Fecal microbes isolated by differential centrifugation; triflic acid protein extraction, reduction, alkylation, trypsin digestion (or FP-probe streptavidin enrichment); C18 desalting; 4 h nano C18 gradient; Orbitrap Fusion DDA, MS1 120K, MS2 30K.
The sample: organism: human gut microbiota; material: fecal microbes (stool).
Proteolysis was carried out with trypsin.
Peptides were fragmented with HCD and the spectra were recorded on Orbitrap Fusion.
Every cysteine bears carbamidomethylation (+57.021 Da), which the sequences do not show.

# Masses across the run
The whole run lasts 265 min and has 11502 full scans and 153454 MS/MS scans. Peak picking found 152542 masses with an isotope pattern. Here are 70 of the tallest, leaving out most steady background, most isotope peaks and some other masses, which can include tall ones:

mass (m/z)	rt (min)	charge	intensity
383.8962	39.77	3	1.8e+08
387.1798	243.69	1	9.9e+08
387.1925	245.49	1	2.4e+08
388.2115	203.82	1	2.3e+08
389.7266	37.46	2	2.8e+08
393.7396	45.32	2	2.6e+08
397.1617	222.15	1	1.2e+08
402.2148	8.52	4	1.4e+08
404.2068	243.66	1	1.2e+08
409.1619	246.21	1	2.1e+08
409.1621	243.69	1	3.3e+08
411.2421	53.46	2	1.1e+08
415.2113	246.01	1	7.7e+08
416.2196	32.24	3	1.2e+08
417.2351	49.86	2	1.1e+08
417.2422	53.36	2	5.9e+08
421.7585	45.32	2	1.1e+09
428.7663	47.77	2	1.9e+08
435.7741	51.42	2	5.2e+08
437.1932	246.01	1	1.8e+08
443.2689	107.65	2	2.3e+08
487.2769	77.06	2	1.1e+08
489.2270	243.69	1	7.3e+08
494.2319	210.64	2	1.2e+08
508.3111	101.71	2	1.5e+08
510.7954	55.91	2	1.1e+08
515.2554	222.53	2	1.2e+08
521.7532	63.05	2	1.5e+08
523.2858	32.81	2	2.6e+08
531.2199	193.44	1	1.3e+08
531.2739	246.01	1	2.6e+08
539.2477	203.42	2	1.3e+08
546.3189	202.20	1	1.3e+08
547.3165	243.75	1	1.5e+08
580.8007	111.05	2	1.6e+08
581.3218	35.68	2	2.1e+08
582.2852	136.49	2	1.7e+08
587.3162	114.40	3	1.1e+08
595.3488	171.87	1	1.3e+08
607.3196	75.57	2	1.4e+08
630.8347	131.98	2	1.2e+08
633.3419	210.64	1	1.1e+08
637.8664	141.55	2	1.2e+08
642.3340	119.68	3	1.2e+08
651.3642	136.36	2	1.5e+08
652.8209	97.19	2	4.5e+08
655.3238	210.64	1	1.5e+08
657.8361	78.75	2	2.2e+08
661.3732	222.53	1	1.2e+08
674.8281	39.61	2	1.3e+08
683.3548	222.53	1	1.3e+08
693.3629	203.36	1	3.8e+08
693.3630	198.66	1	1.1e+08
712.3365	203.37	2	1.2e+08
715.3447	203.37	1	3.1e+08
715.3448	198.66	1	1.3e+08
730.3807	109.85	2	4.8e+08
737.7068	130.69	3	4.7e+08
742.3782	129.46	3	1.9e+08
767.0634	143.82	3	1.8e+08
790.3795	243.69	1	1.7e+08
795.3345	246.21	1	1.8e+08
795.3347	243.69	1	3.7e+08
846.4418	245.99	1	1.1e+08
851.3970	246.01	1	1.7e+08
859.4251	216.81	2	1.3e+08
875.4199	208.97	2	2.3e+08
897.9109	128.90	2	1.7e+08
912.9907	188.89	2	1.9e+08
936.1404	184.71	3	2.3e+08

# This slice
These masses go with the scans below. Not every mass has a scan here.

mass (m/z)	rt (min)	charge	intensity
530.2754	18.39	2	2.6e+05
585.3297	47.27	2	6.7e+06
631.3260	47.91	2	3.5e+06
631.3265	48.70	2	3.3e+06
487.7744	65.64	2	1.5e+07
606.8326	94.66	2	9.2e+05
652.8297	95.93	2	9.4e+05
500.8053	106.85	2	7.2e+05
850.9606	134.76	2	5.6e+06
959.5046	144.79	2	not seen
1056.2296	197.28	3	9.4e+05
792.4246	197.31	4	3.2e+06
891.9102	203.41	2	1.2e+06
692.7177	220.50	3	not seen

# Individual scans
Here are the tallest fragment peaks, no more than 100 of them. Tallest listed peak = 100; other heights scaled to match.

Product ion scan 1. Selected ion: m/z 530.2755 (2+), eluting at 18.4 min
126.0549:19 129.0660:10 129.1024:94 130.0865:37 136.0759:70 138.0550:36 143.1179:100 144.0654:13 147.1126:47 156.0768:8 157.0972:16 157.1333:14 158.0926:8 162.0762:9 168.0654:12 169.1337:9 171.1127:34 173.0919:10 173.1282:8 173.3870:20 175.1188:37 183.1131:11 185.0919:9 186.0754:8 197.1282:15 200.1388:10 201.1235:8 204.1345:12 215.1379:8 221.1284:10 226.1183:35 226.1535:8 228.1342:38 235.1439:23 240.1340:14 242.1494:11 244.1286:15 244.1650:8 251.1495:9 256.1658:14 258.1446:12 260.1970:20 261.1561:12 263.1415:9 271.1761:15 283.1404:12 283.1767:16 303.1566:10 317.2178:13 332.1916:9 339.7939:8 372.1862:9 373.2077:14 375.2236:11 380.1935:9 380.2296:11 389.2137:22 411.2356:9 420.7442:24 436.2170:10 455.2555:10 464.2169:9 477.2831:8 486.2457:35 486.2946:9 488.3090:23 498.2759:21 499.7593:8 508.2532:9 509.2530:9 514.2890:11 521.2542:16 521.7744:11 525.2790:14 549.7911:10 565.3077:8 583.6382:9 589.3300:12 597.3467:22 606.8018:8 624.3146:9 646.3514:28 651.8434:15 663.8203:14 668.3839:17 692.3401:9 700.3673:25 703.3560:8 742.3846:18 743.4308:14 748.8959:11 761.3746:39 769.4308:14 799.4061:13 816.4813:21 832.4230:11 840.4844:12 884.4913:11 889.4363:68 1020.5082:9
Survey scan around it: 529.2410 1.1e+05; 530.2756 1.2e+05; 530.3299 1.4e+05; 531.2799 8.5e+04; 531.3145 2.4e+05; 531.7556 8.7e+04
Annotated peaks:
129.1024 → y1-H2O
130.0865 → y1-NH3
143.1179 → a2
147.1126 → y1
171.1127 → b2
200.1388 → a3
228.1342 → b3
240.1340 → int(GTV-H2O)
242.1494 → int(LGA)
244.1286 → y2-NH3
258.1446 → int(GTV)
261.1561 → y2
332.1916 → y3
372.1862 → y4-NH3
389.2137 → y4
436.2170 → y10-H2O++
589.3300 → y6
646.3514 → y7
761.3746 → y8
832.4230 → y9
889.4363 → y10
Possible sequences:
  GLGADGTVGANK	almost certain, 99%

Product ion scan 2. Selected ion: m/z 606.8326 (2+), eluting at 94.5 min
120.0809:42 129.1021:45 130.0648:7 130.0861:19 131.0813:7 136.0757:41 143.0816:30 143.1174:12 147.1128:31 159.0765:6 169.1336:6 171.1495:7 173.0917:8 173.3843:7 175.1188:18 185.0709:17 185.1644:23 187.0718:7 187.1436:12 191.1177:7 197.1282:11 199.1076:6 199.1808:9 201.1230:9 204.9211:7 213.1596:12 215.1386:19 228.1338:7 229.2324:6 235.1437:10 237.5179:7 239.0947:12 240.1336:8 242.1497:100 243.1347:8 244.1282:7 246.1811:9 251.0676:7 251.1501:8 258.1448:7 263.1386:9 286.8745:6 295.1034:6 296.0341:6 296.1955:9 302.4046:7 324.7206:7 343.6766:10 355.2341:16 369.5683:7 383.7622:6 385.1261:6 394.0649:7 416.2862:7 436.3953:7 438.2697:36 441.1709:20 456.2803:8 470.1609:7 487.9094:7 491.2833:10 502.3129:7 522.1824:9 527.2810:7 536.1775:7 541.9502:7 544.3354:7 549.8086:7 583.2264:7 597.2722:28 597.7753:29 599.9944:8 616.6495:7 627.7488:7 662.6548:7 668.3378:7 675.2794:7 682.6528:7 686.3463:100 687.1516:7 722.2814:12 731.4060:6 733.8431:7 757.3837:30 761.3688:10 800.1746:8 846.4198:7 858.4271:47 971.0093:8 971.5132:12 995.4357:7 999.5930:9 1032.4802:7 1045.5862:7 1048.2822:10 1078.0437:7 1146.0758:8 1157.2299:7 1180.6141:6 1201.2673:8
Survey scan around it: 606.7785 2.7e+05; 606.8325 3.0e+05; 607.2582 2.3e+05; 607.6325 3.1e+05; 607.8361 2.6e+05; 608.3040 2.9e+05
Annotated peaks:
129.1021 → y1-H2O
130.0861 → y1-NH3
143.0816 → b1
147.1128 → y1
242.1497 → b2
246.1811 → y2
343.6766 → y7++
355.2341 → b3
438.2697 → b4-H2O
441.1709 → int(PGGND)
456.2803 → b4
527.2810 → y11-NH3++
668.3378 → y7-H2O
686.3463 → y7
757.3837 → y8
858.4271 → y9
971.5132 → y10
Possible sequences:
  [Carbamyl]-VVITAPGGNDVK	highly likely, 90%

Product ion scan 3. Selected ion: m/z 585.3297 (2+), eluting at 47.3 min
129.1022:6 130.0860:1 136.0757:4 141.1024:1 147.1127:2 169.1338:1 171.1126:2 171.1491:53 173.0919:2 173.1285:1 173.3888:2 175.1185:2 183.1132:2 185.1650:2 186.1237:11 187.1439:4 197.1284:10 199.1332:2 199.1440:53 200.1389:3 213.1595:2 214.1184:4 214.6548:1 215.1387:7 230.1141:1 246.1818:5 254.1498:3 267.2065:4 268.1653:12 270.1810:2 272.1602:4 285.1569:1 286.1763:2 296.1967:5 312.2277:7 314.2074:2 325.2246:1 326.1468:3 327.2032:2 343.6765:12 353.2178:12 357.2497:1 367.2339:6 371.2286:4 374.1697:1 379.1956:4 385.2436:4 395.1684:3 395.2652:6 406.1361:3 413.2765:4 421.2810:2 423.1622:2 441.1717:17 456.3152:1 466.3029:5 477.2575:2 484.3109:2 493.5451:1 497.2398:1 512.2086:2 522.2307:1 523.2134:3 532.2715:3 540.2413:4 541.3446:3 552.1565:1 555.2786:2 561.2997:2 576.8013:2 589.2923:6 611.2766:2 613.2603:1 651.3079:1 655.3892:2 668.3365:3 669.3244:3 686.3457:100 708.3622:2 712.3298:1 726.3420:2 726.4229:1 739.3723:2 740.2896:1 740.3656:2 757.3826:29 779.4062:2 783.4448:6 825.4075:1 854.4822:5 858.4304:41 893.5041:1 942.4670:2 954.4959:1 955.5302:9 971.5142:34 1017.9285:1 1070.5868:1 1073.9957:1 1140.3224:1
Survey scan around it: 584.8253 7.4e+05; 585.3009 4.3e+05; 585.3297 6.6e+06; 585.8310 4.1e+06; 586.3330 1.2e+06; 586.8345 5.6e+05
Compared with scan 2, the neutral mass is about 43.01 Da lighter. Shared peaks include scan 2's y1, y2, y7, y7++, y8, y9 and y10. Shifted by that mass: scan 2's b2 to 199.1440, b3 to 312.2277, b4 to 413.2765.
Annotated peaks:
129.1022 → y1-H2O
130.0860 → y1-NH3
147.1127 → y1
171.1491 → a2
173.0919 → int(TA)
185.1650 → int(VI-CO)
187.1439 → int(IT-CO)
197.1284 → int(IT-H2O)
199.1440 → b2
213.1595 → int(VI)
215.1387 → int(IT)
246.1818 → y2
268.1653 → int(ITA-H2O)
286.1763 → int(ITA)
296.1967 → int(VIT-H2O)
312.2277 → b3
314.2074 → int(VIT)
326.1468 → int(PGGN)
343.6765 → y7++
379.1956 → y8++
385.2436 → int(VITA)
395.2652 → b4-H2O
413.2765 → b4
441.1717 → int(PGGND)
456.3152 → a5
466.3029 → b5-H2O
477.2575 → y10-H2O++
484.3109 → b5
532.2715 → y5
540.2413 → int(PGGNDV)
589.2923 → y6
668.3365 → y7-H2O
669.3244 → y7-NH3
686.3457 → y7
739.3723 → y8-H2O
757.3826 → y8
858.4304 → y9
954.4959 → y10-NH3
971.5142 → y10
1070.5868 → y11
Possible sequences:
  VVITAPGGNDVK	almost certain, 99%

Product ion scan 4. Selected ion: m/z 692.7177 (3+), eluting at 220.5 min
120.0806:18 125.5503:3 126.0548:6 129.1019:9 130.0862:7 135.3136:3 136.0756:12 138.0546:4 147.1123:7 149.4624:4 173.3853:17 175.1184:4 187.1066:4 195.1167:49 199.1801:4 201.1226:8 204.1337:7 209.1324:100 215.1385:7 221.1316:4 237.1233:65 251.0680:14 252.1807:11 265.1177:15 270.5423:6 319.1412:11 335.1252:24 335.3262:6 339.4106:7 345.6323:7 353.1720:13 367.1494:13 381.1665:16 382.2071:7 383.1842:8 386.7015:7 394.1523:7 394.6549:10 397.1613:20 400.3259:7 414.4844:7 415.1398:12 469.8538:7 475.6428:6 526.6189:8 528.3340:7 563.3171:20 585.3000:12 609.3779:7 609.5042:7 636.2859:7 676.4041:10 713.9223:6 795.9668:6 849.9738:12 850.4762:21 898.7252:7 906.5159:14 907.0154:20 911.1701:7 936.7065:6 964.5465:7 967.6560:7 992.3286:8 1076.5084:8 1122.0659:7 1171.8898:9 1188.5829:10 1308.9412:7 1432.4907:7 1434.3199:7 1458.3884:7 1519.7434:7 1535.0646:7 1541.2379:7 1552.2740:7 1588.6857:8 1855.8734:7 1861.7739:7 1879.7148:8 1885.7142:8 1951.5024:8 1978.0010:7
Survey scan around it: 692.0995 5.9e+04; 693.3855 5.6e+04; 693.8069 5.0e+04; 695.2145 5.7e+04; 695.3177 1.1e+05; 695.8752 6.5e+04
Annotated peaks:
120.0806 → imm(F)
129.1019 → y1-H2O
130.0862 → y1-NH3
136.0756 → imm(Y)
147.1123 → y1
187.1066 → y2-NH3
204.1337 → y2
237.1233 → a2
265.1177 → b2
563.3171 → y5
676.4041 → y6
849.9738 → y15++
850.4762 → y15++ iso1
906.5159 → y16++
907.0154 → y16++ iso1
1188.5829 → b10
Possible sequences:
  TYIGEIFTQILVLPYVGK with a sodium ion in place of a proton (+21.982 Da); the site is not settled	about even, 40%
  anything else	about even, 60%

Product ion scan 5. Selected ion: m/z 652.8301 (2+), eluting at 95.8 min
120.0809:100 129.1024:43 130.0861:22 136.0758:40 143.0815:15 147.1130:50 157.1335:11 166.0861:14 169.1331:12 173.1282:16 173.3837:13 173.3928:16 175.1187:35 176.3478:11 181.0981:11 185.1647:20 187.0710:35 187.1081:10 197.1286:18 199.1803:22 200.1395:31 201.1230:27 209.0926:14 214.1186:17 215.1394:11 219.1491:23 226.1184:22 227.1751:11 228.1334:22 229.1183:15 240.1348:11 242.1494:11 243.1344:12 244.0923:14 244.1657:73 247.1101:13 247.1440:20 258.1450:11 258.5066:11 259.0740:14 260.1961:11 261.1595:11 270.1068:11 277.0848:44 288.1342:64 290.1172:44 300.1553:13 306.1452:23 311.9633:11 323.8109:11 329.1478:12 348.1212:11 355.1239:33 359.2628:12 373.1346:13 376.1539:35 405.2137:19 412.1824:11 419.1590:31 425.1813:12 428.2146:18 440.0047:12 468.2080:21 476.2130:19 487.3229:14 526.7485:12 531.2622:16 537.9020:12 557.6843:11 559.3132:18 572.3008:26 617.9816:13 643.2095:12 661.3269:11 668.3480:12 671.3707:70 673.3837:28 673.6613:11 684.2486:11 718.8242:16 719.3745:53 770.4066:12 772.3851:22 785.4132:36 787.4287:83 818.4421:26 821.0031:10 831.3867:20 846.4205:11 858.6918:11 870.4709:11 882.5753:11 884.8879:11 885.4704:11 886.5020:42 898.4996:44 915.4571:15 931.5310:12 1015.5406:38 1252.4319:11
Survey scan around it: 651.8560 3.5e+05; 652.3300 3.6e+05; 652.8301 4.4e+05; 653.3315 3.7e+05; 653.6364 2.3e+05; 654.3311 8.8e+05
Annotated peaks:
129.1024 → y1-H2O
130.0861 → y1-NH3
143.0815 → b1
147.1130 → y1
226.1184 → b2-CH4SO
290.1172 → b2
359.2628 → y3
419.1590 → b3
487.3229 → y4
673.3837 → y6
770.4066 → y7-NH3
787.4287 → y7
886.5020 → y8
1015.5406 → y9
Possible sequences:
  [Carbamyl]-VM[Oxidation]EVNGEQLVK	highly likely, 90%

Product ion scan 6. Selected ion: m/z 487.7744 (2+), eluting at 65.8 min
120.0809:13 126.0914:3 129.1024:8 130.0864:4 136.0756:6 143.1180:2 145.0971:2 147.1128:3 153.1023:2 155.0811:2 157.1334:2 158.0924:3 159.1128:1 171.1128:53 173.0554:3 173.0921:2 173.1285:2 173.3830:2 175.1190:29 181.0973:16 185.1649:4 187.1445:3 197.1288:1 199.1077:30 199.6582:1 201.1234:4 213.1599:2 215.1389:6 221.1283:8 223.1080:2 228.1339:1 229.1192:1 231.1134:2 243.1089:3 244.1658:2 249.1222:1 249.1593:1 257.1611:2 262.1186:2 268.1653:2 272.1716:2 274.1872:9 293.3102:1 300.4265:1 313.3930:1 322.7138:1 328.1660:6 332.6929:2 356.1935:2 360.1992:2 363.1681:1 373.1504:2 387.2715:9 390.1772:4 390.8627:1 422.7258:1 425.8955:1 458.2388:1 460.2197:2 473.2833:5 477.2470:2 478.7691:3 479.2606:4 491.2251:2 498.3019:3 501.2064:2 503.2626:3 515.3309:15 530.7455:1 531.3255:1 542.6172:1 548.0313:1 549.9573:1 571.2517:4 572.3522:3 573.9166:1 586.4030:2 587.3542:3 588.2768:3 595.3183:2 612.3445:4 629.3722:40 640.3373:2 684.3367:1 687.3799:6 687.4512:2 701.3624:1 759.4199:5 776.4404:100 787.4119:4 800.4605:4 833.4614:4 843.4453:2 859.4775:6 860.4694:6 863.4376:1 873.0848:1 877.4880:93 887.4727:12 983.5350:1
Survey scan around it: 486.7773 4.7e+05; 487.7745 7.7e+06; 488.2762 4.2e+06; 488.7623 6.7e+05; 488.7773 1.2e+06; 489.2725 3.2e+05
Annotated peaks:
120.0809 → imm(F)
158.0924 → y1-NH3
171.1128 → a2
175.1190 → y1
181.0973 → b2-H2O
185.1649 → int(LV-CO)
199.1077 → b2
213.1599 → int(LV)
221.1283 → int(TF-CO)
231.1134 → int(TF-H2O)
243.1089 → int(NQ)
249.1222 → int(TF)
257.1611 → y2-NH3
262.1186 → int(FN)
274.1872 → y2
328.1660 → b3-H2O
356.1935 → int(NQL)
363.1681 → int(TFN)
387.2715 → y3
390.1772 → int(FNQ)
460.2197 → b4
478.7691 → parent-H2O++
479.2606 → parent-NH3++
491.2251 → int(TFNQ)
498.3019 → y4-NH3
503.2626 → int(FNQL)
515.3309 → y4
571.2517 → b5-NH3
588.2768 → b5
612.3445 → y5-NH3
629.3722 → y5
684.3367 → b6-NH3
701.3624 → b6
759.4199 → y6-NH3
776.4404 → y6
859.4775 → y7-H2O
860.4694 → y7-NH3
877.4880 → y7
Possible sequences:
  PTFNQLVR	almost certain, 99%

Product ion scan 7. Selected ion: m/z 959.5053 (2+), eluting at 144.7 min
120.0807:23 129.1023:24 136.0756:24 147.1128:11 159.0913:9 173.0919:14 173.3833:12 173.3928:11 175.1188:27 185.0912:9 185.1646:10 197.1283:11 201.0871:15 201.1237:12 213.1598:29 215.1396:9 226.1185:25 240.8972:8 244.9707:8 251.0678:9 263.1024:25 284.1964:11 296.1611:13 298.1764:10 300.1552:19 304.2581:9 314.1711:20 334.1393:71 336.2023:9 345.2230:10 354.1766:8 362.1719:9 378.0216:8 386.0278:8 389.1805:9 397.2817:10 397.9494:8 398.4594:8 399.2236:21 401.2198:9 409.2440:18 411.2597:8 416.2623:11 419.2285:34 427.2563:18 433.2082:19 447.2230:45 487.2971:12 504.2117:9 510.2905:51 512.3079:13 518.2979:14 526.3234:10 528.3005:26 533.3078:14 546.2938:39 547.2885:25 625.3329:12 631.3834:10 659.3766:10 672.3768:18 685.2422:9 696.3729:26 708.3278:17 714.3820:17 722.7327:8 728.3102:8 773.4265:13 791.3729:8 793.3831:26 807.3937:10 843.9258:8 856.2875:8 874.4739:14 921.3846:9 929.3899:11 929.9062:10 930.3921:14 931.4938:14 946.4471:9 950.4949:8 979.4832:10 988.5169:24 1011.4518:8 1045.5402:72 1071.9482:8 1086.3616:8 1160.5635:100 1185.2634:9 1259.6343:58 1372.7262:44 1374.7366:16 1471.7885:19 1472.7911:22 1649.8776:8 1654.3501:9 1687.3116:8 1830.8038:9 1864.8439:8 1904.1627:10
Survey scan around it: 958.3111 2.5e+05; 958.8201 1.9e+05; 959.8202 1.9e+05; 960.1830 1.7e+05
Annotated peaks:
120.0807 → imm(F)
175.1188 → y1
263.1024 → b2
284.1964 → int(AIV)
300.1552 → int(DAI)
334.1393 → b3
397.2817 → int(AIVL)
399.2236 → int(DAIV)
416.2623 → y4
419.2285 → a4
427.2563 → int(VLVD)
447.2230 → b4
487.2971 → y5
518.2979 → a5
546.2938 → b5
631.3834 → a6
659.3766 → b6
672.3768 → y7
773.4265 → y8
874.4739 → y9
931.4938 → y10
950.4949 → parent-H2O++
988.5169 → y11
1045.5402 → y12
1160.5635 → y13
1259.6343 → y14
1372.7262 → y15
1471.7885 → y16
1472.7911 → y16 iso1
Possible sequences:
  FDAIVLVDGGGTTGQAGAIR	almost certain, 99%

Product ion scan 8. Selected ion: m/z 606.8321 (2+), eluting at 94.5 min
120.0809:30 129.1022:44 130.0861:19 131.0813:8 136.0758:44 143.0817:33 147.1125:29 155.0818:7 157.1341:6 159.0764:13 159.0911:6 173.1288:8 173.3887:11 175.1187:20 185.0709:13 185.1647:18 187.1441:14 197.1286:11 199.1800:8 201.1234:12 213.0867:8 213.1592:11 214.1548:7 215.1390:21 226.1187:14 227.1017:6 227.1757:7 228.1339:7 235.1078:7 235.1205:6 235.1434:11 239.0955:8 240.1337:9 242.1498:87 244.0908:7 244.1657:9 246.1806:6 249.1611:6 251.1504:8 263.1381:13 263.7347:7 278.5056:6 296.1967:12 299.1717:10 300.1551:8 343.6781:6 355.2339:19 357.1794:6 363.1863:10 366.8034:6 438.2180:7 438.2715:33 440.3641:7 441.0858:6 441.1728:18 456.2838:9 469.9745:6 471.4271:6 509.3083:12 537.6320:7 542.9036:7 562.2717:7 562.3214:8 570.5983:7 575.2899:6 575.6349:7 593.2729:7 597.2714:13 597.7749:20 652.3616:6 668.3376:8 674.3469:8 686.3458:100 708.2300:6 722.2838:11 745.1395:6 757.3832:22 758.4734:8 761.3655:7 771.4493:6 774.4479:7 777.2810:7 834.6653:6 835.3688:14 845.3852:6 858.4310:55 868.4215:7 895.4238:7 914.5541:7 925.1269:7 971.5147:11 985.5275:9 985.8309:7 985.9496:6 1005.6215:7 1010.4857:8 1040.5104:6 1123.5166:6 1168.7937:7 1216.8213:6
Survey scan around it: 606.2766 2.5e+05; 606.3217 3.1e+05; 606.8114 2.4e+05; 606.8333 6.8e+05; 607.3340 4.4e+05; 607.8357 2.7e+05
The same precursor as scan 2 and at about the same time. Recurring here: scan 2's b4, y1, y2, y7, y7++, y8, y9 and y10.
Annotated peaks:
129.1022 → y1-H2O
130.0861 → y1-NH3
143.0817 → b1
147.1125 → y1
214.1548 → a2
226.1187 → int(APG)
242.1498 → b2
246.1806 → y2
343.6781 → y7++
355.2339 → b3
438.2715 → b4-H2O
441.1728 → int(PGGND)
456.2838 → b4
509.3083 → b5-H2O
668.3376 → y7-H2O
686.3458 → y7
757.3832 → y8
858.4310 → y9
971.5147 → y10
Possible sequences:
  [Carbamyl]-VVITAPGGNDVK	highly likely, 90%

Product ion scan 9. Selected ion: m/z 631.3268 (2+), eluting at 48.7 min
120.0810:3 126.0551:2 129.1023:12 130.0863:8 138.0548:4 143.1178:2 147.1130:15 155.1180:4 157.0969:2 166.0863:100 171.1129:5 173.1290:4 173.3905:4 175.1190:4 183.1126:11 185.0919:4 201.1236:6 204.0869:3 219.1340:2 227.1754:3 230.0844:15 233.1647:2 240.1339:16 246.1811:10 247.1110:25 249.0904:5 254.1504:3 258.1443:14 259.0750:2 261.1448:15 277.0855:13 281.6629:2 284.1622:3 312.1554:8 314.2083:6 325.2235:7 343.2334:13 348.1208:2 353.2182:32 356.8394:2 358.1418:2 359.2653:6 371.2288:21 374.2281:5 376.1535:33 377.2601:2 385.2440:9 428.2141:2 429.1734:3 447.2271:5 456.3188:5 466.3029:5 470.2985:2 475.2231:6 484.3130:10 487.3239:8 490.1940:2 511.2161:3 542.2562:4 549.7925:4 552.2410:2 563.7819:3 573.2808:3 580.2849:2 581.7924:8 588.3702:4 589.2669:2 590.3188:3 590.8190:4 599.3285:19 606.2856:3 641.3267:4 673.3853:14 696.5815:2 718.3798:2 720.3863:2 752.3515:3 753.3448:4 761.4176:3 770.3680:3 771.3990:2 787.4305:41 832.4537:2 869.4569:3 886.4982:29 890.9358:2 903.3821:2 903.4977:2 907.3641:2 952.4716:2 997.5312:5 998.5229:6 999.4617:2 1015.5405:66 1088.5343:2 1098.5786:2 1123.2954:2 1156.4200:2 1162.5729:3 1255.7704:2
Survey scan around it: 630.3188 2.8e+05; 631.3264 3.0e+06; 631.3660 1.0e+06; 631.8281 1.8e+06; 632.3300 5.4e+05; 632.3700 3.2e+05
Compared with scan 5, this peptide measures about 43.01 Da lighter. Recurring here: that scan's y1, y3, y4, y6, y7, y8 and y9. Moved by the same mass: that scan's b2 to 247.1110, b3 to 376.1535.
Annotated peaks:
129.1023 → y1-H2O
130.0863 → y1-NH3
147.1130 → y1
183.1126 → b2-CH4SO
246.1811 → y2
247.1110 → b2
312.1554 → b3-CH4SO
358.1418 → b3-H2O
359.2653 → y3
376.1535 → b3
428.2141 → int(GEQL)
429.1734 → int(NGEQ)
447.2271 → a4
470.2985 → y4-NH3
475.2231 → b4
487.3239 → y4
490.1940 → int(M[Oxidation]EVN)
549.7925 → y10-CH4SO++
573.2808 → y10-NH3++
581.7924 → y10++
589.2669 → b5
599.3285 → parent-CH4SO++
673.3853 → y6
787.4305 → y7
886.4982 → y8
903.3821 → b8
952.4716 → b9-CH4SO
997.5312 → y9-H2O
998.5229 → y9-NH3
1015.5405 → y9
1098.5786 → y10-CH4SO
1162.5729 → y10
Possible sequences:
  VM[Oxidation]EVNGEQLVK	almost certain, 99%

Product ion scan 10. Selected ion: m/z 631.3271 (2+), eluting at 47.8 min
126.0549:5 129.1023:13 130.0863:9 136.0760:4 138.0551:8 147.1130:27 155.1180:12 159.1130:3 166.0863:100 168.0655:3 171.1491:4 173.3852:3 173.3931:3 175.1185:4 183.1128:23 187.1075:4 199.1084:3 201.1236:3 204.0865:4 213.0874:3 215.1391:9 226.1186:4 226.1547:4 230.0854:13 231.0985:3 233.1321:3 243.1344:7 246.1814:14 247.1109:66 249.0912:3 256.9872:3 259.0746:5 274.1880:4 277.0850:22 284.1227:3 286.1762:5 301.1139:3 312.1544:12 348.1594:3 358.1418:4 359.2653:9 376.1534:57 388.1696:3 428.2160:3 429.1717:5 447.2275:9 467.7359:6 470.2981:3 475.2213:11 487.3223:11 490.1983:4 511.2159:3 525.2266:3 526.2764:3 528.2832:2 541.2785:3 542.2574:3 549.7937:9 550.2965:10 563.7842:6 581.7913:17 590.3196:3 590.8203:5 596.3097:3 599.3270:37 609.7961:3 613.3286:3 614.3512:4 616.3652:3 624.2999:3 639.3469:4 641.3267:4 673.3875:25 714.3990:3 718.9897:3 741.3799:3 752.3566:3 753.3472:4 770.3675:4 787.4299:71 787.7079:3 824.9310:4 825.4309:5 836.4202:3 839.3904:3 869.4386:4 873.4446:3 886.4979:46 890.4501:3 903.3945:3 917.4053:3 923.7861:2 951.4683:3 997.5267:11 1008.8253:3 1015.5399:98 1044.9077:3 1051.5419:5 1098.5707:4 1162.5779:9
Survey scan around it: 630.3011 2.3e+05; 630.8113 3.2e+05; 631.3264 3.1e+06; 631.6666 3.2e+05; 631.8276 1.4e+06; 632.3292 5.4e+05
The same precursor as scan 9. The peaks in common include that scan's y3, y4, y6, y7, y8, y9, y10 and y10++.
Annotated peaks:
129.1023 → y1-H2O
130.0863 → y1-NH3
147.1130 → y1
183.1128 → b2-CH4SO
246.1814 → y2
247.1109 → b2
249.0912 → int(M[Oxidation]E-CO)
259.0746 → int(M[Oxidation]E-H2O)
277.0850 → int(M[Oxidation]E)
301.1139 → int(NGE)
312.1544 → b3-CH4SO
348.1594 → a3
358.1418 → b3-H2O
359.2653 → y3
376.1534 → b3
428.2160 → int(GEQL)
429.1717 → int(NGEQ)
447.2275 → a4
470.2981 → y4-NH3
475.2213 → b4
487.3223 → y4
490.1983 → int(M[Oxidation]EVN)
549.7937 → y10-CH4SO++
550.2965 → y10-CH4SO++ iso1
581.7913 → y10++
599.3270 → parent-CH4SO++
616.3652 → y5
673.3875 → y6
787.4299 → y7
839.3904 → b8-CH4SO
886.4979 → y8
903.3945 → b8
997.5267 → y9-H2O
1015.5399 → y9
1051.5419 → b10-CH4SO
1098.5707 → y10-CH4SO
1162.5779 → y10
Possible sequences:
  VM[Oxidation]EVNGEQLVK	almost certain, 99%

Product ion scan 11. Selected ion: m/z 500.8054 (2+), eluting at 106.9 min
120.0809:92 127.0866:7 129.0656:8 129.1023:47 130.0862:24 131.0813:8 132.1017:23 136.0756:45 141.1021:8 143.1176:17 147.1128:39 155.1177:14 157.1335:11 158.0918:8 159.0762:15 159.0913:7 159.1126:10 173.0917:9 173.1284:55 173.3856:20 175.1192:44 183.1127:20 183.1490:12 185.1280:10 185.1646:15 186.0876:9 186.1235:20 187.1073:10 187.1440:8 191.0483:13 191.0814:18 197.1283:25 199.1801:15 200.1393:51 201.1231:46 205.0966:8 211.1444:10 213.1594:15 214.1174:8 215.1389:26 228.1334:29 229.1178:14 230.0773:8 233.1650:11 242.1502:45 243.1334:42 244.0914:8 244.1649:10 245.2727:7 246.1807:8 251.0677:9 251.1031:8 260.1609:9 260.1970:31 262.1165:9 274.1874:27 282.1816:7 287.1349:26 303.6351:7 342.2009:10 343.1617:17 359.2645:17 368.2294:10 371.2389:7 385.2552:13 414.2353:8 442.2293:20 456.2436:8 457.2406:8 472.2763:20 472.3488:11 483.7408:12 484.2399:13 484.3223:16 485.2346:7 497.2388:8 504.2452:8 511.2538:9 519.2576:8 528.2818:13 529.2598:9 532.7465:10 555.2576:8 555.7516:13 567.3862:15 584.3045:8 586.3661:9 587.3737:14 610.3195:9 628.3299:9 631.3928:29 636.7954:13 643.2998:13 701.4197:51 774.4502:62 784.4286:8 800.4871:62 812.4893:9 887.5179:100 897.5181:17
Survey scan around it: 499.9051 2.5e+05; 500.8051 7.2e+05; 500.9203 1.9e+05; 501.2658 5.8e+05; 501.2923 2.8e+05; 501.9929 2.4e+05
Annotated peaks:
129.1023 → y1-H2O
130.0862 → y1-NH3
147.1128 → y1
173.1284 → a2
183.1127 → b2-H2O
201.1231 → b2
260.1970 → y2
282.1816 → b3-H2O
343.1617 → int(NDL)
359.2645 → y3
414.2353 → b4
442.2293 → int(VNDL)
472.3488 → y4
511.2538 → b5-H2O
529.2598 → b5
587.3737 → y5
701.4197 → y6
800.4871 → y7
887.5179 → y8
Possible sequences:
  ISVNDLVIK	about even, 50%
  LSVNDLVIK	about even, 50%
I/L variants: identical fragment masses.

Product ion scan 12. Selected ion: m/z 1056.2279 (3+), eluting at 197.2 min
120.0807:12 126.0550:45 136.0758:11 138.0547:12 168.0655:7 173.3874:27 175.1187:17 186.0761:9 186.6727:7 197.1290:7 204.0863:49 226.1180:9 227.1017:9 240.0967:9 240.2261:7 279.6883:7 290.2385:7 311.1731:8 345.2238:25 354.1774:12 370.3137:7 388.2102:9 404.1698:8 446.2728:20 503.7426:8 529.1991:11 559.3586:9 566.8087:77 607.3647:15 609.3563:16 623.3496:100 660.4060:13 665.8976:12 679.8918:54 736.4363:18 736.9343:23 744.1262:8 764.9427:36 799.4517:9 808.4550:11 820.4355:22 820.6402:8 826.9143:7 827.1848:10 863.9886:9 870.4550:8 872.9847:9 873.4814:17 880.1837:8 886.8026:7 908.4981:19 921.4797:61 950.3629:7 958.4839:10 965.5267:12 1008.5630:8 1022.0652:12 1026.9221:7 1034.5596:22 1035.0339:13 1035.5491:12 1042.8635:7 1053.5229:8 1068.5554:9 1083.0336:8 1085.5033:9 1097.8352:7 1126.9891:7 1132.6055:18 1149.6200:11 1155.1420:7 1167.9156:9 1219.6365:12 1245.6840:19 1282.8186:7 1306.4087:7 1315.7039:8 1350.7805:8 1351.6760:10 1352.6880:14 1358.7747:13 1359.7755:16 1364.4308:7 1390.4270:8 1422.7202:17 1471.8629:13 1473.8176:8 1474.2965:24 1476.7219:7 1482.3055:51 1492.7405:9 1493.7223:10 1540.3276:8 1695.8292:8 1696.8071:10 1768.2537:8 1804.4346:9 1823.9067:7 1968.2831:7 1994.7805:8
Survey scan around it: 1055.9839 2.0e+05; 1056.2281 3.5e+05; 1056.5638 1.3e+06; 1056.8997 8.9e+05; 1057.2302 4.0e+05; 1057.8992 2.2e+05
Annotated peaks:
175.1187 → y1
345.2238 → y3
446.2728 → y4
559.3586 → y5
566.8087 → b10++
607.3647 → b5
623.3496 → b11++
660.4060 → y6
679.8918 → b12++
736.4363 → b13++
736.9343 → b13++ iso1
764.9427 → b14++
799.4517 → b15-H2O++
808.4550 → b15++
820.4355 → y7
863.9886 → b16-H2O++
872.9847 → b16++
873.4814 → b16++ iso1
908.4981 → b17++
921.4797 → y8
1034.5596 → y9
1132.6055 → b10
1245.6840 → b11
1351.6760 → y10
1352.6880 → b23-NH3++
1358.7747 → b12
1359.7755 → b12 iso1
1422.7202 → y11
1471.8629 → b13
1695.8292 → y14
Possible sequences:
  LSLHRPALEDLLLGSEAN[HexNAc]LTCTLTGLR	highly likely, 85%
  anything else	less likely, 15%

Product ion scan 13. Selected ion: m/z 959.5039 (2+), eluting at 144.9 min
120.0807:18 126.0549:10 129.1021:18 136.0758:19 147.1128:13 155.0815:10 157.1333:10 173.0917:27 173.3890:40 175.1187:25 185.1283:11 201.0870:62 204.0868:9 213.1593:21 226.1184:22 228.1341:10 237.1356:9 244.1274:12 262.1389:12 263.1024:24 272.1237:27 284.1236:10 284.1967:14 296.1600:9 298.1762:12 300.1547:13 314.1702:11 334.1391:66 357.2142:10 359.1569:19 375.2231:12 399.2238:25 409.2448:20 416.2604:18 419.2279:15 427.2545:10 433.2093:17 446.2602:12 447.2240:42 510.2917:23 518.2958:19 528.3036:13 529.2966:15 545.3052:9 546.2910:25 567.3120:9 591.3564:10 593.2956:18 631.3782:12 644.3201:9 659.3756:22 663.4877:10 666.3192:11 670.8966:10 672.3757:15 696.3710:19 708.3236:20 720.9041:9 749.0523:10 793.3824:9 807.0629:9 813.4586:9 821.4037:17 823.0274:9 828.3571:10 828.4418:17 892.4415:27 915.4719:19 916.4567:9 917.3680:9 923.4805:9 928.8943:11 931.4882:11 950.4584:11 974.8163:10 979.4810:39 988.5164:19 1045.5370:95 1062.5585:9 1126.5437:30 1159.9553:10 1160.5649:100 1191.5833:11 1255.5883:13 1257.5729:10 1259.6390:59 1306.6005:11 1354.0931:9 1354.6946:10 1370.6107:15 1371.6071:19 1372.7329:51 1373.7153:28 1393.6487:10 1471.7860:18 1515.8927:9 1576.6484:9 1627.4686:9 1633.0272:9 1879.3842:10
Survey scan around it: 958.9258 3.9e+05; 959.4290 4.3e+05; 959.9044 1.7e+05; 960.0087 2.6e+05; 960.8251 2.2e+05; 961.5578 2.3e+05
Same precursor as scan 7 and at about the same time. The peaks in common include that scan's y4, y7, y10, y11, y12, y13, y14 and y16.
Annotated peaks:
120.0807 → imm(F)
175.1187 → y1
263.1024 → b2
284.1967 → int(AIV)
300.1547 → int(DAI)
334.1391 → b3
399.2238 → int(DAIV)
416.2604 → y4
419.2279 → a4
427.2545 → int(VLVD)
447.2240 → b4
518.2958 → a5
546.2910 → b5
631.3782 → a6
659.3756 → b6
672.3757 → y7
931.4882 → y10
988.5164 → y11
1045.5370 → y12
1160.5649 → y13
1259.6390 → y14
1354.6946 → y15-H2O
1471.7860 → y16
Possible sequences:
  FDAIVLVDGGGTTGQAGAIR	almost certain, 99%
Probably co-isolated: AEASSTDEFSALDM[Oxidation]ALDK (2+, m/z 958.92): y1 147.1128, b2 201.0870, y2 262.1389, b3 272.1237, b4 359.1569, y3 375.2231, y4 446.2602, y5 593.2956, y6 708.3236, y7 821.4037, y8 892.4415, y9 979.4810, y10 1126.5437, y11 1255.5883, y12 1370.6107

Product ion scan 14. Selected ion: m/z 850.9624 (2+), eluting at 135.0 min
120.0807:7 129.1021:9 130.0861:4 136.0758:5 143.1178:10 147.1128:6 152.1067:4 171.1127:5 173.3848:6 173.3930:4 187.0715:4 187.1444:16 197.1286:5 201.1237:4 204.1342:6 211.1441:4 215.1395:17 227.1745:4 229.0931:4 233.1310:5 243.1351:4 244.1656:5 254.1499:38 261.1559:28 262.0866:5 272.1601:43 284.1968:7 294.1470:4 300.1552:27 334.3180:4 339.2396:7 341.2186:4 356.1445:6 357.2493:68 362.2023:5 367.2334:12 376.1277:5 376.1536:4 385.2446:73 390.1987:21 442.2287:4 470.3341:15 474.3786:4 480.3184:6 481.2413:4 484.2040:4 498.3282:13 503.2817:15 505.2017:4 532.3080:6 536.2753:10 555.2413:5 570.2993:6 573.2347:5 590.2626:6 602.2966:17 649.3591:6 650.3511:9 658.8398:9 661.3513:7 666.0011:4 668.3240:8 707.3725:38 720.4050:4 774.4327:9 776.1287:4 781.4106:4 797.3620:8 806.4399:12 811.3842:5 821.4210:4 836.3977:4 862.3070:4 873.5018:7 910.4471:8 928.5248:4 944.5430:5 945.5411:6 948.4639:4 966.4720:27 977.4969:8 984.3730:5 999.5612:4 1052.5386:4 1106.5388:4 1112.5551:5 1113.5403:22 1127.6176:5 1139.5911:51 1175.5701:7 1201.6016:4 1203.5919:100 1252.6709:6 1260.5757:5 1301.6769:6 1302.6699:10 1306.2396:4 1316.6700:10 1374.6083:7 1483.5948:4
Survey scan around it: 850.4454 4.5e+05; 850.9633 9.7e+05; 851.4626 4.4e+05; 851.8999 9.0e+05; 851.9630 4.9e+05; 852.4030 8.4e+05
Annotated peaks:
129.1021 → y1-H2O
130.0861 → y1-NH3
147.1128 → y1
187.0715 → b2
204.1342 → y2
272.1601 → a3
300.1552 → b3
362.2023 → y4
532.3080 → y6
661.3513 → y7
774.4327 → y8
811.3842 → b8-NH3
873.5018 → y9
910.4471 → b9-NH3
944.5430 → y10
Possible sequences:
  GELVDN[Deamidated]KAVIEGLASGK	about even, 60%
  anything else	about even, 40%

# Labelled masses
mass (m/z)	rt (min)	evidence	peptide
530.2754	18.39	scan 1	GLGADGTVGANK
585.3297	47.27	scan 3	VVITAPGGNDVK
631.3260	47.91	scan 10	VM[Oxidation]EVNGEQLVK
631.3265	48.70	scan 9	VM[Oxidation]EVNGEQLVK
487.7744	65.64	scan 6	PTFNQLVR
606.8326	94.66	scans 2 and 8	[Carbamyl]-VVITAPGGNDVK
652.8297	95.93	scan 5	[Carbamyl]-VM[Oxidation]EVNGEQLVK
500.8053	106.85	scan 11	ISVNDLVIK (I or L uncertain)
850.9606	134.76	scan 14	GELVDN[Deamidated]KAVIEGLASGK (uncertain)
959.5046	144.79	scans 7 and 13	FDAIVLVDGGGTTGQAGAIR
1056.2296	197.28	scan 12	LSLHRPALEDLLLGSEAN[HexNAc]LTCTLTGLR
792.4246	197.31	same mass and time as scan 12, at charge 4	LSLHRPALEDLLLGSEAN[HexNAc]LTCTLTGLR
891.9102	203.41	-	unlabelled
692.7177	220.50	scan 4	TYIGEIFTQILVLPYVGK, carrying a sodium ion in place of a proton (+21.982 Da) at an undetermined site (only a guess)